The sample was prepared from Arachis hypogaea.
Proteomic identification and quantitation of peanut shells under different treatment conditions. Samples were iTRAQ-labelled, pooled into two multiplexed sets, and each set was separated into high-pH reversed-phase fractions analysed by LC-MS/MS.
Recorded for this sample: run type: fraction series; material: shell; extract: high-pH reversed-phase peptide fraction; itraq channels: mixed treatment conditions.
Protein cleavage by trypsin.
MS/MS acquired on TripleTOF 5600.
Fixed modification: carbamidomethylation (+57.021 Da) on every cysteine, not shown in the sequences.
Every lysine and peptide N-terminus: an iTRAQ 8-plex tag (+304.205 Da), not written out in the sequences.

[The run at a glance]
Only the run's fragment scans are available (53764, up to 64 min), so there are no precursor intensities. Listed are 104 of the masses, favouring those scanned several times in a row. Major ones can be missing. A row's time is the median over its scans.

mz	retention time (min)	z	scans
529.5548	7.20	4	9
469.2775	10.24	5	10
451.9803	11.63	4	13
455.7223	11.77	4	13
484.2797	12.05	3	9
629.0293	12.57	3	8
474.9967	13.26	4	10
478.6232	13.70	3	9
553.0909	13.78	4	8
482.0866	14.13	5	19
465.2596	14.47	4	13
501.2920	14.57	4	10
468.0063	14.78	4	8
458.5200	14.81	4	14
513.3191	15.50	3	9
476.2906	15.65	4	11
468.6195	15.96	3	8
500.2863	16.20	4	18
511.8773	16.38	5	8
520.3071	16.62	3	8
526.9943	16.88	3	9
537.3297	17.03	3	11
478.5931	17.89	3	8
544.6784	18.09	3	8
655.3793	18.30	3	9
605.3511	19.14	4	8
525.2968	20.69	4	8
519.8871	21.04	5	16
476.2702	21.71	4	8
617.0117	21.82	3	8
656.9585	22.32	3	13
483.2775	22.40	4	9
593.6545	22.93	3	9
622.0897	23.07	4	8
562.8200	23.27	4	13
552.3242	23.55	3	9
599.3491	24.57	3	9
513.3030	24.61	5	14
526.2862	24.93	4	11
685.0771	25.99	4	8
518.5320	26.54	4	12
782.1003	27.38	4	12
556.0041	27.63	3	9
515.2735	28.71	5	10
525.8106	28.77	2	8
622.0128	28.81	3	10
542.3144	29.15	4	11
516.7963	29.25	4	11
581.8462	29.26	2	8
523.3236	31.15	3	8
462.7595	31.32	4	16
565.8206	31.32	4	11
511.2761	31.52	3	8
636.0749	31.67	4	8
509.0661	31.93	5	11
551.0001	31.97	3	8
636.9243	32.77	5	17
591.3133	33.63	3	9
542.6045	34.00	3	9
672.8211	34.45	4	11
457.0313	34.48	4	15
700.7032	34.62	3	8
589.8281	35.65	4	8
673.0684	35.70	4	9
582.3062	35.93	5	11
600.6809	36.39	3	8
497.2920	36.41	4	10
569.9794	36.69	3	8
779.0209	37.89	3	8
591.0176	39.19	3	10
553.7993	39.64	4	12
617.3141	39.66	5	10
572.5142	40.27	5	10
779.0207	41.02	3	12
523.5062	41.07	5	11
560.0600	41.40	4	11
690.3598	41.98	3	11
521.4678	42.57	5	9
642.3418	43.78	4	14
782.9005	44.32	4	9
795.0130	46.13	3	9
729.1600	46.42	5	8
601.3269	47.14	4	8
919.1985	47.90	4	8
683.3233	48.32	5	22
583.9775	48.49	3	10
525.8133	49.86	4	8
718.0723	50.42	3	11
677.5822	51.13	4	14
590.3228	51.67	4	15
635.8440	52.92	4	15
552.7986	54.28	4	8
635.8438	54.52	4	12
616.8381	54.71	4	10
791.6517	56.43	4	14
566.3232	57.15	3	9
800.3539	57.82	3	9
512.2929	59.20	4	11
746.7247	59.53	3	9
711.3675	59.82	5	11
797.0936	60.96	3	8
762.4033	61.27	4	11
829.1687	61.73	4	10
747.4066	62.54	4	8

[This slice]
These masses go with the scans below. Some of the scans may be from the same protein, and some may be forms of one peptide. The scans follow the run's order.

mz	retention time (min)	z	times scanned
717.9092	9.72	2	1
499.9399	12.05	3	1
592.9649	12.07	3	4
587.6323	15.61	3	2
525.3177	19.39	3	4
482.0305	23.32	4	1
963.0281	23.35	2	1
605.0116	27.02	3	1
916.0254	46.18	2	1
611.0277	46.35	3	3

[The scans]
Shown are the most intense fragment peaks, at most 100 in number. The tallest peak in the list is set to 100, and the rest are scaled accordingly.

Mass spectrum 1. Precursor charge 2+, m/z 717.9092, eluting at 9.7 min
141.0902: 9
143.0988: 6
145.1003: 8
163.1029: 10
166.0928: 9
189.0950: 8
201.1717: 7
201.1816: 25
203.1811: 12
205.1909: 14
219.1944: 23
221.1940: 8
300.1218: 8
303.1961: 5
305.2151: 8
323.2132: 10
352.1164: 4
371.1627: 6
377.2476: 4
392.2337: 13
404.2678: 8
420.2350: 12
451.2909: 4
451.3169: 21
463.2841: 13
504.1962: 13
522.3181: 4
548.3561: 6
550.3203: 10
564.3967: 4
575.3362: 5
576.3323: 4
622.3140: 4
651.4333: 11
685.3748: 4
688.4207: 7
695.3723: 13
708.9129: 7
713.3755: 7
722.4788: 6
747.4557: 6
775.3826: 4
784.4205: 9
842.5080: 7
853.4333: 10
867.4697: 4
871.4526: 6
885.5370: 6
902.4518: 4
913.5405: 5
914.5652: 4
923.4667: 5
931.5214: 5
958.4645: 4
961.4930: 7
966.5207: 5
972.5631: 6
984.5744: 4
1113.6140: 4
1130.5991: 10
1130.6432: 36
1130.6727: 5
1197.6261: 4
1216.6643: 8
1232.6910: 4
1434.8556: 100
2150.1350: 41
Interpretation: SASYASLK - 99%
Peak identities: 305.2151 = intact tag, 451.3169 = y1+, 463.2841 = b2+, 522.3181 = a3+, 550.3203 = b3+, 564.3967 = y2+, 651.4333 = y3+, 695.3723 = b4-H2O+, 708.9129 = parent-H2O++, 713.3755 = b4+, 722.4788 = y4+, 784.4205 = b5+, 853.4333 = b6-H2O+, 871.4526 = b6+, 885.5370 = y5+, 966.5207 = b7-H2O+, 972.5631 = y6+

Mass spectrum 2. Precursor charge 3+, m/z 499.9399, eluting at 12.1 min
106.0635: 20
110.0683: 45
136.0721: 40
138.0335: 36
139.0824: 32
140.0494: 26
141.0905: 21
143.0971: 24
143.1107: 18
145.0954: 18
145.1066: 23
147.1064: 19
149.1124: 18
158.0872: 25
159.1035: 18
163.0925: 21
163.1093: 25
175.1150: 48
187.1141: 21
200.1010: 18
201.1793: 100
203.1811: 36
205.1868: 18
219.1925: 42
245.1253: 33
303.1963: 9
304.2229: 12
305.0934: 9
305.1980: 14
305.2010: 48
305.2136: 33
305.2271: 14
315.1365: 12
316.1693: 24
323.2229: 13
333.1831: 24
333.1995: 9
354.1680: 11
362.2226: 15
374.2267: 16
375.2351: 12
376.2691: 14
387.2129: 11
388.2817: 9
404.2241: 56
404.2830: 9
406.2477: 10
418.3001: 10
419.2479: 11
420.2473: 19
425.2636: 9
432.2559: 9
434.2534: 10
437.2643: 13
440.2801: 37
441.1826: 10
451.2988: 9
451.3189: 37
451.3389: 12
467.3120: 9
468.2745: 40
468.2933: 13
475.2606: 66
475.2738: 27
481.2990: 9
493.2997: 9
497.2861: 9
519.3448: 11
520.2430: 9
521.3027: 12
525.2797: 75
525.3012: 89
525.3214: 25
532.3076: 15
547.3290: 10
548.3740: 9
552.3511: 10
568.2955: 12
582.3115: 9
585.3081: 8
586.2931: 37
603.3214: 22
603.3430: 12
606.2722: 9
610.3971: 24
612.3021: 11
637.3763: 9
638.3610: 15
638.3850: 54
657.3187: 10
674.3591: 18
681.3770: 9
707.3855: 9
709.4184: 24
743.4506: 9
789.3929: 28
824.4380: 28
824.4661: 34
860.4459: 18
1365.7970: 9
Interpretation: YGLADAQAAASR - 99%
Peak identities: 245.1253 = y2-NH3+, 305.2136 = intact tag, 333.1831 = y3+, 404.2241 = y4+, 440.2801 = a1+, 468.2745 = b1+, 475.2606 = y5+, 525.3012 = b2+, 585.3081 = y6-H2O+, 586.2931 = y6-NH3+, 603.3214 = y6+, 610.3971 = a3+, 638.3850 = b3+, 657.3187 = y7-NH3+, 674.3591 = y7+, 709.4184 = b4+, 789.3929 = y8+, 824.4380 = b5+

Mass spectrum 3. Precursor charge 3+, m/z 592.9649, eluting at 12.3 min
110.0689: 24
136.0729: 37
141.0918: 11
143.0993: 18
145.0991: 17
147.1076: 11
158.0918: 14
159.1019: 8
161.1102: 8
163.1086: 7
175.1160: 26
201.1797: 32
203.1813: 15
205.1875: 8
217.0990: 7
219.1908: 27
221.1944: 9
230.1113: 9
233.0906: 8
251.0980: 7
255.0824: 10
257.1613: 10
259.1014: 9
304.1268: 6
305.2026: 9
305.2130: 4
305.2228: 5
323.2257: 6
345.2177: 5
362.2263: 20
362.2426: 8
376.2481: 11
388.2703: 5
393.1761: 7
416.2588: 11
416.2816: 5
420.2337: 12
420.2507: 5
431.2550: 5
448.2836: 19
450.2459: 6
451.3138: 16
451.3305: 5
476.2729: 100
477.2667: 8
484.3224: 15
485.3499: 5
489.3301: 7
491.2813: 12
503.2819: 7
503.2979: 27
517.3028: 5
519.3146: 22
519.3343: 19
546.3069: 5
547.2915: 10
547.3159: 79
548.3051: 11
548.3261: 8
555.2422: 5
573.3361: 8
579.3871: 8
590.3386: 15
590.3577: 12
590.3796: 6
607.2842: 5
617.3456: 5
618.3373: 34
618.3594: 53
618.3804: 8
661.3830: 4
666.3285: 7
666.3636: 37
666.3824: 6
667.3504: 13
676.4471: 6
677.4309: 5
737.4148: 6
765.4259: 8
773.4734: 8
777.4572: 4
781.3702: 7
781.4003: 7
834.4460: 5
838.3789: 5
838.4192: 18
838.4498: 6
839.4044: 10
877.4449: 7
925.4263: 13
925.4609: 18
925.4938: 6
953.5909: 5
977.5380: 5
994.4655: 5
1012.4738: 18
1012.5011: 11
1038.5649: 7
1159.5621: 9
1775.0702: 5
Interpretation: GNAAFSSGDYSAAVR - 99%
Peak identities: 136.0729 = immonium Y, 158.0918 = y1-NH3+, 175.1160 = y1+, 257.1613 = y2-NH3+, 305.2130 = intact tag, 345.2177 = y3+, 393.1761 = int(AFSS), 416.2588 = y4+, 448.2836 = a2+, 476.2729 = b2+, 503.2979 = y5+, 519.3146 = a3+, 547.3159 = b3+, 590.3577 = a4+, 607.2842 = y12-NH3++, 618.3594 = b4+, 666.3636 = y6+, 765.4259 = b5+, 781.3702 = y7+, 834.4460 = b6-H2O+, 838.4192 = y8+, 925.4263 = y9+, 994.4655 = y10-H2O+, 1012.4738 = y10+

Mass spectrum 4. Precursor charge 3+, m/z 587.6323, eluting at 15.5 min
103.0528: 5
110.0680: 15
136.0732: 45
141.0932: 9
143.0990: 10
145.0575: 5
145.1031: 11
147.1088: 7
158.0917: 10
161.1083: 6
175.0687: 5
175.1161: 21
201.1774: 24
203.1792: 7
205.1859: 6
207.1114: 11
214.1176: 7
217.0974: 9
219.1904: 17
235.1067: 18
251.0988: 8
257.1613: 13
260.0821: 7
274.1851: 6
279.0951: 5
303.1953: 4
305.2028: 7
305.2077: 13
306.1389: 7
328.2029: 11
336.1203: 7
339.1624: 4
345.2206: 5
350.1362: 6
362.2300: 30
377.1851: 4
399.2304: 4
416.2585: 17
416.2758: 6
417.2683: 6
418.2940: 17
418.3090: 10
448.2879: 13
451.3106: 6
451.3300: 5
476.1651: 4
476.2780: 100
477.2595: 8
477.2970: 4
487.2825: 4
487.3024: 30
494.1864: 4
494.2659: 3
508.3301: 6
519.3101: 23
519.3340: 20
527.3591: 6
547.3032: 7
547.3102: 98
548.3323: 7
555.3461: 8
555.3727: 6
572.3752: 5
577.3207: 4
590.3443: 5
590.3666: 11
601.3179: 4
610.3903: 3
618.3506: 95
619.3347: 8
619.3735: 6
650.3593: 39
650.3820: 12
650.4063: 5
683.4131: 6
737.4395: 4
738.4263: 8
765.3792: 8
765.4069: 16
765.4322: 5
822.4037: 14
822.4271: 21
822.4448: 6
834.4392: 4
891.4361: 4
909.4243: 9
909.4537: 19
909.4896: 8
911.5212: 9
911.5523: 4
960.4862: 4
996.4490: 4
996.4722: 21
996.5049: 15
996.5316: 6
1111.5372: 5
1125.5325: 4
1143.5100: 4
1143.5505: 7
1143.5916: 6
Interpretation: GNAAFSSGDYAAAVR - 99%
Peak identities: 136.0732 = immonium Y, 158.0917 = y1-NH3+, 175.1161 = y1+, 207.1114 = int(FS-CO), 214.1176 = int(AAA), 217.0974 = int(FS-H2O), 235.1067 = int(FS), 257.1613 = y2-NH3+, 274.1851 = y2+, 279.0951 = int(DY), 328.2029 = y3-NH3+, 336.1203 = int(GDY), 345.2206 = y3+, 350.1362 = int(DYA), 362.2300 = b1+, 399.2304 = y4-NH3+, 416.2585 = y4+, 448.2879 = a2+, 476.2780 = b2+, 487.3024 = y5+, 519.3101 = a3+, 547.3102 = b3+, 601.3179 = b4-NH3+, 618.3506 = b4+, 650.3593 = y6+, 765.3792 = y7+, 765.4322 = b5+, 822.4037 = y8+, 834.4392 = b6-H2O+, 891.4361 = y9-H2O+, 909.4537 = y9+, 996.4722 = y10+, 996.5049 = b8+, 1111.5372 = b9+, 1125.5325 = y11-H2O+, 1143.5505 = y11+

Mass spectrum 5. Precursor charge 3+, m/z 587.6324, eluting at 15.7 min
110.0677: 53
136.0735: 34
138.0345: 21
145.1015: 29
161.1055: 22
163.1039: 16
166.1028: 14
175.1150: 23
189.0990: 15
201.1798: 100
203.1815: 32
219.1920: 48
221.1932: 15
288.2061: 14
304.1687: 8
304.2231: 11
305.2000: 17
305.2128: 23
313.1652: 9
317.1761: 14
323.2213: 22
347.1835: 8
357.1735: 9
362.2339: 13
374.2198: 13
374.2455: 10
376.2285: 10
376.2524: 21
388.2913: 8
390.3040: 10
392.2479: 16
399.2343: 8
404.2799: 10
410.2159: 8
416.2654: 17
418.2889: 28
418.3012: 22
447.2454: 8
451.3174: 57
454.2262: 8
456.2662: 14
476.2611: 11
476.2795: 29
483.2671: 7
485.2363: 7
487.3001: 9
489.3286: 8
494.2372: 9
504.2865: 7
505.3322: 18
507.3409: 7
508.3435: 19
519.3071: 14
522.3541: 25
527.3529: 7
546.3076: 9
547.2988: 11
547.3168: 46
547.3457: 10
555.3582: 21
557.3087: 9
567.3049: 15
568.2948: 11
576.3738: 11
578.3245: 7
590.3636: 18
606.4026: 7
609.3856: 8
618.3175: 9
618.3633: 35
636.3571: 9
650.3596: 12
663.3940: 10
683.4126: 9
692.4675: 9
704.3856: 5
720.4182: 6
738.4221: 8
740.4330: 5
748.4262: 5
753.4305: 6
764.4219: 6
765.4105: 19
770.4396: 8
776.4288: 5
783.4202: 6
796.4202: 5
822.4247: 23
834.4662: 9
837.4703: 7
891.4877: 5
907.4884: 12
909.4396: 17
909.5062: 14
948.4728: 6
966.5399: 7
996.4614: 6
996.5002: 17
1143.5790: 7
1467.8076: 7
The same precursor as scan 4 and at about the same time. Recurring here: that scan's b3+, b4+, b8+, y4+, y5+, y6+, y9+ and y10+.
Interpretation: GNAAFSSGDYAAAVR - 99%
Peak identities: 136.0735 = immonium Y, 305.2128 = intact tag, 317.1761 = y6-NH3++, 362.2339 = b1+, 399.2343 = y4-NH3+, 416.2654 = y4+, 476.2795 = b2+, 487.3001 = y5+, 547.3168 = b3+, 618.3633 = b4+, 650.3596 = y6+, 765.4105 = b5+, 822.4247 = y8+, 909.4396 = y9+, 996.4614 = y10+, 996.5002 = b8+

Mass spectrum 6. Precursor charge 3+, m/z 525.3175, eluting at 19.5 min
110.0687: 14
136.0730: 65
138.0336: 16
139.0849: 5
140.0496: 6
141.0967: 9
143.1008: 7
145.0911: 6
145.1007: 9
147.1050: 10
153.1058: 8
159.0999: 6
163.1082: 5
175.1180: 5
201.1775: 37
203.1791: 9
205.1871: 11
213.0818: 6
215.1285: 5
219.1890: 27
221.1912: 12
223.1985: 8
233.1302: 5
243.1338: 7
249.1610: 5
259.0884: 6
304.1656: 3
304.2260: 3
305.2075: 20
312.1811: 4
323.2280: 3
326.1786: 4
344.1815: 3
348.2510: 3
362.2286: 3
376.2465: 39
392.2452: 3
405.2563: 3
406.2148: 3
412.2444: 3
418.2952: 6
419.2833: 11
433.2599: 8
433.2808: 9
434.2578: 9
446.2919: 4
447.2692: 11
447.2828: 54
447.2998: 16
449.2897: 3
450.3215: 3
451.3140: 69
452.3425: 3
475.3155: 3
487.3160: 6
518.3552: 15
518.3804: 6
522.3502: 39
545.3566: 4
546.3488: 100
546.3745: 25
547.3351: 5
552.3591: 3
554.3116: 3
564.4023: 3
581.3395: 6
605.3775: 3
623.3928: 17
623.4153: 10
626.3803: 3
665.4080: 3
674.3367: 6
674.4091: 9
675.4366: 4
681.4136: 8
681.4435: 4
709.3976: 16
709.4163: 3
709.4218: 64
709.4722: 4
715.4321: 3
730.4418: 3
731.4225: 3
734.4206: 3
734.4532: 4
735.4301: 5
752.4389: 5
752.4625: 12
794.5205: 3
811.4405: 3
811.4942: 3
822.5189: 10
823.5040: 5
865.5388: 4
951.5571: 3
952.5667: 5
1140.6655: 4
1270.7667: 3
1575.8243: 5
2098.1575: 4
Interpretation: AAVYLETAK - 99%
Peak identities: 136.0730 = immonium Y, 243.1338 = int(LE), 305.2075 = intact tag, 344.1815 = int(LET), 348.2510 = a1+, 376.2465 = b1+, 419.2833 = a2+, 433.2599 = y5++, 447.2828 = b2+, 451.3140 = y1+, 518.3552 = a3+, 522.3502 = y2+, 546.3488 = b3+, 605.3775 = y3-H2O+, 623.3928 = y3+, 681.4136 = a4+, 709.4163 = b4+, 734.4206 = y4-H2O+, 735.4301 = y4-NH3+, 752.4389 = y4+, 865.5388 = y5+, 951.5571 = b6+

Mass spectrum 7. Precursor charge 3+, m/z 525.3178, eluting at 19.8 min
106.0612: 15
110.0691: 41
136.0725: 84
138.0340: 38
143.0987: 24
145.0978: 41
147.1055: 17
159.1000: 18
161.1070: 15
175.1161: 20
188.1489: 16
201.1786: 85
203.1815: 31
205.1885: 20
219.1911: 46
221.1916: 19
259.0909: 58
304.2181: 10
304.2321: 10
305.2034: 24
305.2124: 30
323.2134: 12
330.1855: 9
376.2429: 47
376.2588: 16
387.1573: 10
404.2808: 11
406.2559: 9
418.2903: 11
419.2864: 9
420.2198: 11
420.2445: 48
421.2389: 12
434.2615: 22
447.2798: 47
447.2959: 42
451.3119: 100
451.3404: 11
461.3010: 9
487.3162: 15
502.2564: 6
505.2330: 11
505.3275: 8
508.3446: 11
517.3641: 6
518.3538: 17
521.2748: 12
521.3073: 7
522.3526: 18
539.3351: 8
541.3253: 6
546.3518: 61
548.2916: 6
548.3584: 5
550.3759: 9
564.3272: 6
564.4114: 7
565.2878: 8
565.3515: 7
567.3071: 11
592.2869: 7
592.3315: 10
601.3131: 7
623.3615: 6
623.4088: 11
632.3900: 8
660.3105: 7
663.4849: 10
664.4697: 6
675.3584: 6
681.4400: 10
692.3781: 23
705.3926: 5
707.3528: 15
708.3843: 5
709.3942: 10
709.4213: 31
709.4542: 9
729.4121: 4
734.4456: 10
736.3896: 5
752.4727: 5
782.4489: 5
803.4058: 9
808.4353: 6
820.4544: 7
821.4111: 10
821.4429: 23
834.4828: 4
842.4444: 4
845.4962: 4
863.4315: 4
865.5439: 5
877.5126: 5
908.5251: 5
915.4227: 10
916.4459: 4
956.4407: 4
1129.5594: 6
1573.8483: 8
Same precursor as scan 6 and at about the same time. Shared peaks include scan 6's b1+, b2+, b3+, b4+, y1+, y2+ and y5+.
Interpretation: AAVYLETAK - 99%
Peak identities: 136.0725 = immonium Y, 305.2124 = intact tag, 376.2429 = b1+, 419.2864 = a2+, 447.2798 = b2+, 451.3119 = y1+, 505.3275 = y2-NH3+, 518.3538 = a3+, 522.3526 = y2+, 546.3518 = b3+, 564.3272 = y7++, 623.4088 = y3+, 709.4213 = b4+, 734.4456 = y4-H2O+, 865.5439 = y5+

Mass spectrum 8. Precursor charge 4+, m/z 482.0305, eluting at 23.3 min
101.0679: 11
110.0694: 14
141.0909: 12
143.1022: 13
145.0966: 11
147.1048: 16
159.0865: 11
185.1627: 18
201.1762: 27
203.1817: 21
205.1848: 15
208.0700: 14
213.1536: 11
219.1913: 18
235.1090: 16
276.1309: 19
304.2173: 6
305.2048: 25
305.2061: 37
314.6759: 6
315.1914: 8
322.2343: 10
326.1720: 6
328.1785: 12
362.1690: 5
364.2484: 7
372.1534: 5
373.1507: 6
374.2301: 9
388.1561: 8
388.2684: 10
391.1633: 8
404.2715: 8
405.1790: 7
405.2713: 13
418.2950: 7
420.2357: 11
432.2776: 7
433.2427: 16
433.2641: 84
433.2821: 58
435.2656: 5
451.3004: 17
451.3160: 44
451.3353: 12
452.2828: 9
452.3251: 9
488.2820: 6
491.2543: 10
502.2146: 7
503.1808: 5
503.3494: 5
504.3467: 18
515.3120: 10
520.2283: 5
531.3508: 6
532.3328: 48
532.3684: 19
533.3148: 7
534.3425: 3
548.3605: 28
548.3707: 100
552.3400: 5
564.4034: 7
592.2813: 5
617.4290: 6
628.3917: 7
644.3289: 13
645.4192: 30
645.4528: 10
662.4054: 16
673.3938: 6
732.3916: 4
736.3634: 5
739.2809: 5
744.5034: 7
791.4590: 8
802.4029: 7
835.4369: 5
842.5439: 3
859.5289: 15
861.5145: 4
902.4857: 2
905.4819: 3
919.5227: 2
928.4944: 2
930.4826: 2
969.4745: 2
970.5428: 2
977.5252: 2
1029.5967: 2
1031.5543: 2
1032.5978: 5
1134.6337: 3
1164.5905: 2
Interpretation: QVLVDFQENPK - 99%
Peak identities: 362.1690 = int(VDF), 405.2713 = a1+, 433.2641 = b1+, 451.3160 = y1+, 504.3467 = a2+, 515.3120 = b2-NH3+, 531.3508 = y2-NH3+, 532.3328 = b2+, 548.3707 = y2+, 617.4290 = a3+, 628.3917 = b3-NH3+, 645.4192 = b3+, 662.4054 = y3+, 744.5034 = b4+, 791.4590 = y4+, 859.5289 = b5+, 902.4857 = y5-NH3+, 919.5227 = y5+, 1134.6337 = b7+, 1164.5905 = y7-NH3+

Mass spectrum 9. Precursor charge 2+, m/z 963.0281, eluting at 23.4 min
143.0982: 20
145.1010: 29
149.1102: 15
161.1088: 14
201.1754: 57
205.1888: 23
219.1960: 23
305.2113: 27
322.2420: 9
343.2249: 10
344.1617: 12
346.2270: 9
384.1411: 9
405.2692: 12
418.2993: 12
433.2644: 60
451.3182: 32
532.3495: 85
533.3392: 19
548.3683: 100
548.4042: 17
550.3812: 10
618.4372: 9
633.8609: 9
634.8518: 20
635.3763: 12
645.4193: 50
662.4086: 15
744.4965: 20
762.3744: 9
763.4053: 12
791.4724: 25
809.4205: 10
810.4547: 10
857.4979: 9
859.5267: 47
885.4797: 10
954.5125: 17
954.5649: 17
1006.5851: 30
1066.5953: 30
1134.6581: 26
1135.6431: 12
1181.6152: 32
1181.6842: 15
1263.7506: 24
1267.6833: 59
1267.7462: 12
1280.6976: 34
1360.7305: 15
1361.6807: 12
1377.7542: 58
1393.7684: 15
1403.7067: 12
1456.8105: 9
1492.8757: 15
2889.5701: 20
Same neutral mass as scan 8, at another charge and at about the same time. Recurring here: scan 8's b1+, b3+, b4+, b5+, b7+, y1+, y2+ and y3+.
Interpretation: QVLVDFQENPK - 99%
Peak identities: 305.2113 = intact tag, 405.2692 = a1+, 433.2644 = b1+, 451.3182 = y1+, 532.3495 = b2+, 548.3683 = y2+, 645.4193 = b3+, 662.4086 = y3+, 744.4965 = b4+, 859.5267 = b5+, 1006.5851 = b6+, 1066.5953 = y6+, 1134.6581 = b7+, 1181.6152 = y7+, 1280.6976 = y8+, 1360.7305 = b9-NH3+, 1377.7542 = b9+, 1393.7684 = y9+

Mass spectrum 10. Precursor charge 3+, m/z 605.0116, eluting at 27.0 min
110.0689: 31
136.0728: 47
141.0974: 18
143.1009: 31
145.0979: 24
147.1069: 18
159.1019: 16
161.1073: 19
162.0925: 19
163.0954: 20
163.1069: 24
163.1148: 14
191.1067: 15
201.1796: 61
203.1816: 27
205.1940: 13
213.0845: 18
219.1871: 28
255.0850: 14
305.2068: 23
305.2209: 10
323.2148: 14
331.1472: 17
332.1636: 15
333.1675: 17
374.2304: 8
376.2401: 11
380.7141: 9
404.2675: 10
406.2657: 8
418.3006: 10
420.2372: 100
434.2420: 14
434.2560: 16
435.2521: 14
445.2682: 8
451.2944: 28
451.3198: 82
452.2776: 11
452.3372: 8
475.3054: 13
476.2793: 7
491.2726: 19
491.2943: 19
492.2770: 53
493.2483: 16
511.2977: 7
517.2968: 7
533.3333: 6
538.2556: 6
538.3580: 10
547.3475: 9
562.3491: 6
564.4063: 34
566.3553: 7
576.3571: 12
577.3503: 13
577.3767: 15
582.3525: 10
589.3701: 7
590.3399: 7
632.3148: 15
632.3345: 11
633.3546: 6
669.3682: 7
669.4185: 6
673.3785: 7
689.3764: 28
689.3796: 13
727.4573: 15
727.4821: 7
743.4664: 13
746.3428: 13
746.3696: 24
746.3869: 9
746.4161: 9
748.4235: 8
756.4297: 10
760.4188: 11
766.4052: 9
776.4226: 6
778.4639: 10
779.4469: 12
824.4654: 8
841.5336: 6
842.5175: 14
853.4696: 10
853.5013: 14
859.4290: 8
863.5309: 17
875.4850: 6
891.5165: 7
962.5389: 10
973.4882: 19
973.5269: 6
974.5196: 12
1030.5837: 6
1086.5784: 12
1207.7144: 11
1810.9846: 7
Interpretation: DPN[Deamidated]NLNLYLK - 90%; else DPNN[Deamidated]LNLYLK - 10%
Peak identities, assuming the first: 136.0728 = immonium Y, 420.2372 = b1+, 451.3198 = y1+, 517.2968 = b2+, 564.4063 = y2+, 632.3148 = b3+, 727.4573 = y3+, 746.3696 = b4+, 973.4882 = b6+, 1086.5784 = b7+

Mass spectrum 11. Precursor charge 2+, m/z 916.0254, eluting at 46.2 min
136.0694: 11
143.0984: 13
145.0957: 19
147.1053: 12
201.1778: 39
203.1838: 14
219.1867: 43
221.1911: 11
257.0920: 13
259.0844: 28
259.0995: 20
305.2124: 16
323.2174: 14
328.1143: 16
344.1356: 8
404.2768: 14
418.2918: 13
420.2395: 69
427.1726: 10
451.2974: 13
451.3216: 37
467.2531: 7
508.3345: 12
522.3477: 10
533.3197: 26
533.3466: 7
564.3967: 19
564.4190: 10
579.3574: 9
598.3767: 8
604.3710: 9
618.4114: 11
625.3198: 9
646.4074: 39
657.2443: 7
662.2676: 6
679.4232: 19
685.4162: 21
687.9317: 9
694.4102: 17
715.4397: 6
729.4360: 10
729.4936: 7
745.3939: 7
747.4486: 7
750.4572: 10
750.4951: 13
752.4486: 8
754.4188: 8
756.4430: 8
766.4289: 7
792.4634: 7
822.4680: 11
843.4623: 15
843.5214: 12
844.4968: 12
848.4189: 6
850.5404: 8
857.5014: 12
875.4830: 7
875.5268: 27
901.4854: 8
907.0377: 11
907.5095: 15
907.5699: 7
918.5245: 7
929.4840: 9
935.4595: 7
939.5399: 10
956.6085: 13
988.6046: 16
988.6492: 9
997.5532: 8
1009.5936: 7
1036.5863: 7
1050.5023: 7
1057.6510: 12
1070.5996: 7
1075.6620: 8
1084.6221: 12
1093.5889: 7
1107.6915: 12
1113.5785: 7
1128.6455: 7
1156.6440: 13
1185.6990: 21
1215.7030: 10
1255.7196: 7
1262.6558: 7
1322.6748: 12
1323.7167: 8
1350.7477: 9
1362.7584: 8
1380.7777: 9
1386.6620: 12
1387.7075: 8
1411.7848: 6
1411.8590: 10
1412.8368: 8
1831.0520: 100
Interpretation: DLLTQLSASFK - 99%
Peak identities: 305.2124 = intact tag, 420.2395 = b1+, 451.3216 = y1+, 533.3197 = b2+, 598.3767 = y2+, 618.4114 = a3+, 646.4074 = b3+, 685.4162 = y3+, 729.4360 = b4-H2O+, 747.4486 = b4+, 756.4430 = y4+, 857.5014 = b5-H2O+, 875.5268 = b5+, 907.0377 = parent-H2O++, 939.5399 = y6-NH3+, 988.6046 = b6+, 1084.6221 = y7+, 1128.6455 = b8-H2O+, 1185.6990 = y8+, 1215.7030 = b9-H2O+, 1362.7584 = b10-H2O+, 1380.7777 = b10+, 1411.8590 = y10+

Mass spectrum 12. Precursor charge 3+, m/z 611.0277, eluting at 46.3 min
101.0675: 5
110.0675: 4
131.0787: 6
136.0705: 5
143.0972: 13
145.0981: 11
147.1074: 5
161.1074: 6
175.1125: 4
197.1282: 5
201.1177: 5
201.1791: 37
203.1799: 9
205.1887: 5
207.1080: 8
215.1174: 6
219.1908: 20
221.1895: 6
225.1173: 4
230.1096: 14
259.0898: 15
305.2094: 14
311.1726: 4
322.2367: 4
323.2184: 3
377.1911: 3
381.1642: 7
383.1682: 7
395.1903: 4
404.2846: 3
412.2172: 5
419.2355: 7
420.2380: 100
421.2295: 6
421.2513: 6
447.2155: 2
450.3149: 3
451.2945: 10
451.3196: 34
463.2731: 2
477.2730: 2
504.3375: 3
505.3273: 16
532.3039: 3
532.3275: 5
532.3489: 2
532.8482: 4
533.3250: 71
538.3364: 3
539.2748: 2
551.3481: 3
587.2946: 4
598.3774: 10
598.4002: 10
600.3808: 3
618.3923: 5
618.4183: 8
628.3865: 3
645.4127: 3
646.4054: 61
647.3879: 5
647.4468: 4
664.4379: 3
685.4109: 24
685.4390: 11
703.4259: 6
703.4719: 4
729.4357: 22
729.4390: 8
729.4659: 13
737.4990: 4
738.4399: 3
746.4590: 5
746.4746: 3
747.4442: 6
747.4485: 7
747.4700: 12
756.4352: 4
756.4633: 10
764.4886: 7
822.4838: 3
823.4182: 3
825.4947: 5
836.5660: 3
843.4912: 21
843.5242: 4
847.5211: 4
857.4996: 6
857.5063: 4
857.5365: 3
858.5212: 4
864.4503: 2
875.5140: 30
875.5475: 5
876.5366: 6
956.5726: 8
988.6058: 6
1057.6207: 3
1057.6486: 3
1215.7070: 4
Same neutral mass as scan 11, in a different charge state and at about the same time. Shared peaks include that scan's b2+, b3+, b4+, b5+, b6+, y1+, y2+ and y3+.
Interpretation: DLLTQLSASFK - 99%
Peak identities: 420.2380 = b1+, 451.3196 = y1+, 505.3273 = a2+, 533.3250 = b2+, 598.3774 = y2+, 618.4183 = a3+, 628.3865 = b3-H2O+, 646.4054 = b3+, 685.4109 = y3+, 729.4390 = b4-H2O+, 738.4399 = y4-H2O+, 747.4485 = b4+, 756.4633 = y4+, 843.4912 = y5+, 847.5211 = a5+, 857.5063 = b5-H2O+, 875.5140 = b5+, 956.5726 = y6+, 988.6058 = b6+, 1057.6207 = b7-H2O+, 1215.7070 = b9-H2O+

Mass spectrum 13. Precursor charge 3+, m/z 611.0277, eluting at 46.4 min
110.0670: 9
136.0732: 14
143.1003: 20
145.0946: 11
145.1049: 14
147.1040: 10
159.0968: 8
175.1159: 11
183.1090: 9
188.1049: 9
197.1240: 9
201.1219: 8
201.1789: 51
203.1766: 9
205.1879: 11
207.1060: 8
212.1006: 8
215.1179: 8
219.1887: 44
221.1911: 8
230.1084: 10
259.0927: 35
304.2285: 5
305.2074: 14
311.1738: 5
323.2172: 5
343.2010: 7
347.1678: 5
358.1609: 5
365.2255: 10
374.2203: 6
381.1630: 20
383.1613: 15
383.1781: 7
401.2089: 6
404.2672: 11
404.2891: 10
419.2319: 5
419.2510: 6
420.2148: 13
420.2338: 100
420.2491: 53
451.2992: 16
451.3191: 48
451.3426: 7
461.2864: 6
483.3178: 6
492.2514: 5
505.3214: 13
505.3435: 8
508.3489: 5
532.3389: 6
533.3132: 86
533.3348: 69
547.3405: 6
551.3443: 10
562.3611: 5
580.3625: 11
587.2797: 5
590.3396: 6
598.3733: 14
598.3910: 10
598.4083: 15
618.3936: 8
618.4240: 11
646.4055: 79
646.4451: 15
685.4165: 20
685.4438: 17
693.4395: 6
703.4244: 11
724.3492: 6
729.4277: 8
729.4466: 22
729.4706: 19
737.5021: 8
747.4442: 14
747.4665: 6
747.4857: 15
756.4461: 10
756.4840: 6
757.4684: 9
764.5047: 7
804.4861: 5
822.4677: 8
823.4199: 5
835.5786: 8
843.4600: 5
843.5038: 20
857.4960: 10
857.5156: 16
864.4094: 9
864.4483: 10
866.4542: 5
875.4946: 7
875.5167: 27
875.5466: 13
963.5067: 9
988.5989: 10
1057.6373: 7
The same precursor as scan 12 and at about the same time. Shared peaks include that scan's b3+, b5+, b6+, y1+, y2+, y3+, y4+ and y5+.
Interpretation: DLLTQLSASFK - 99%
Peak identities: 420.2338 = b1+, 451.3191 = y1+, 505.3214 = a2+, 533.3132 = b2+, 598.3910 = y2+, 618.4240 = a3+, 646.4055 = b3+, 685.4165 = y3+, 729.4466 = b4-H2O+, 747.4665 = b4+, 756.4461 = y4+, 843.5038 = y5+, 857.4960 = b5-H2O+, 875.5167 = b5+, 988.5989 = b6+, 1057.6373 = b7-H2O+

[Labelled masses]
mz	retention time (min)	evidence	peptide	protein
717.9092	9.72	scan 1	SASYASLK	STI1 domain-containing protein (A0A445D9P5)
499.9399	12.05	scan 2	YGLADAQAAASR	STI1 domain-containing protein (A0A445D9P5)
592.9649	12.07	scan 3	GNAAFSSGDYSAAVR	a variant or close relative of STI1 domain-containing protein (A0A445D9P5)
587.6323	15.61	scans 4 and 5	GNAAFSSGDYAAAVR	STI1 domain-containing protein (A0A445D9P5)
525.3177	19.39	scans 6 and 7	AAVYLETAK	a variant or close relative of STI1 domain-containing protein (A0A445D9P5)
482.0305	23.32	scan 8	QVLVDFQENPK	STI1 domain-containing protein (A0A445D9P5)
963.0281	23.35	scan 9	QVLVDFQENPK	STI1 domain-containing protein (A0A445D9P5)
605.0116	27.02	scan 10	DPN[Deamidated]NLNLYLK (site uncertain)	a variant or close relative of STI1 domain-containing protein (A0A445D9P5)
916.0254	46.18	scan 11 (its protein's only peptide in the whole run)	DLLTQLSASFK	Glutaredoxin (A0A445C265) (rests on one peptide)
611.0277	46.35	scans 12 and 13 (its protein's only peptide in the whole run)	DLLTQLSASFK	Glutaredoxin (A0A445C265) (rests on one peptide)

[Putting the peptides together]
- Scans 1, 2, 3, 4, 5, 6, 7, 8, 9 and 10: 7 peptides of STI1 domain-containing protein (Ahy_A05g025844, A0A445D9P5) or of its close relatives.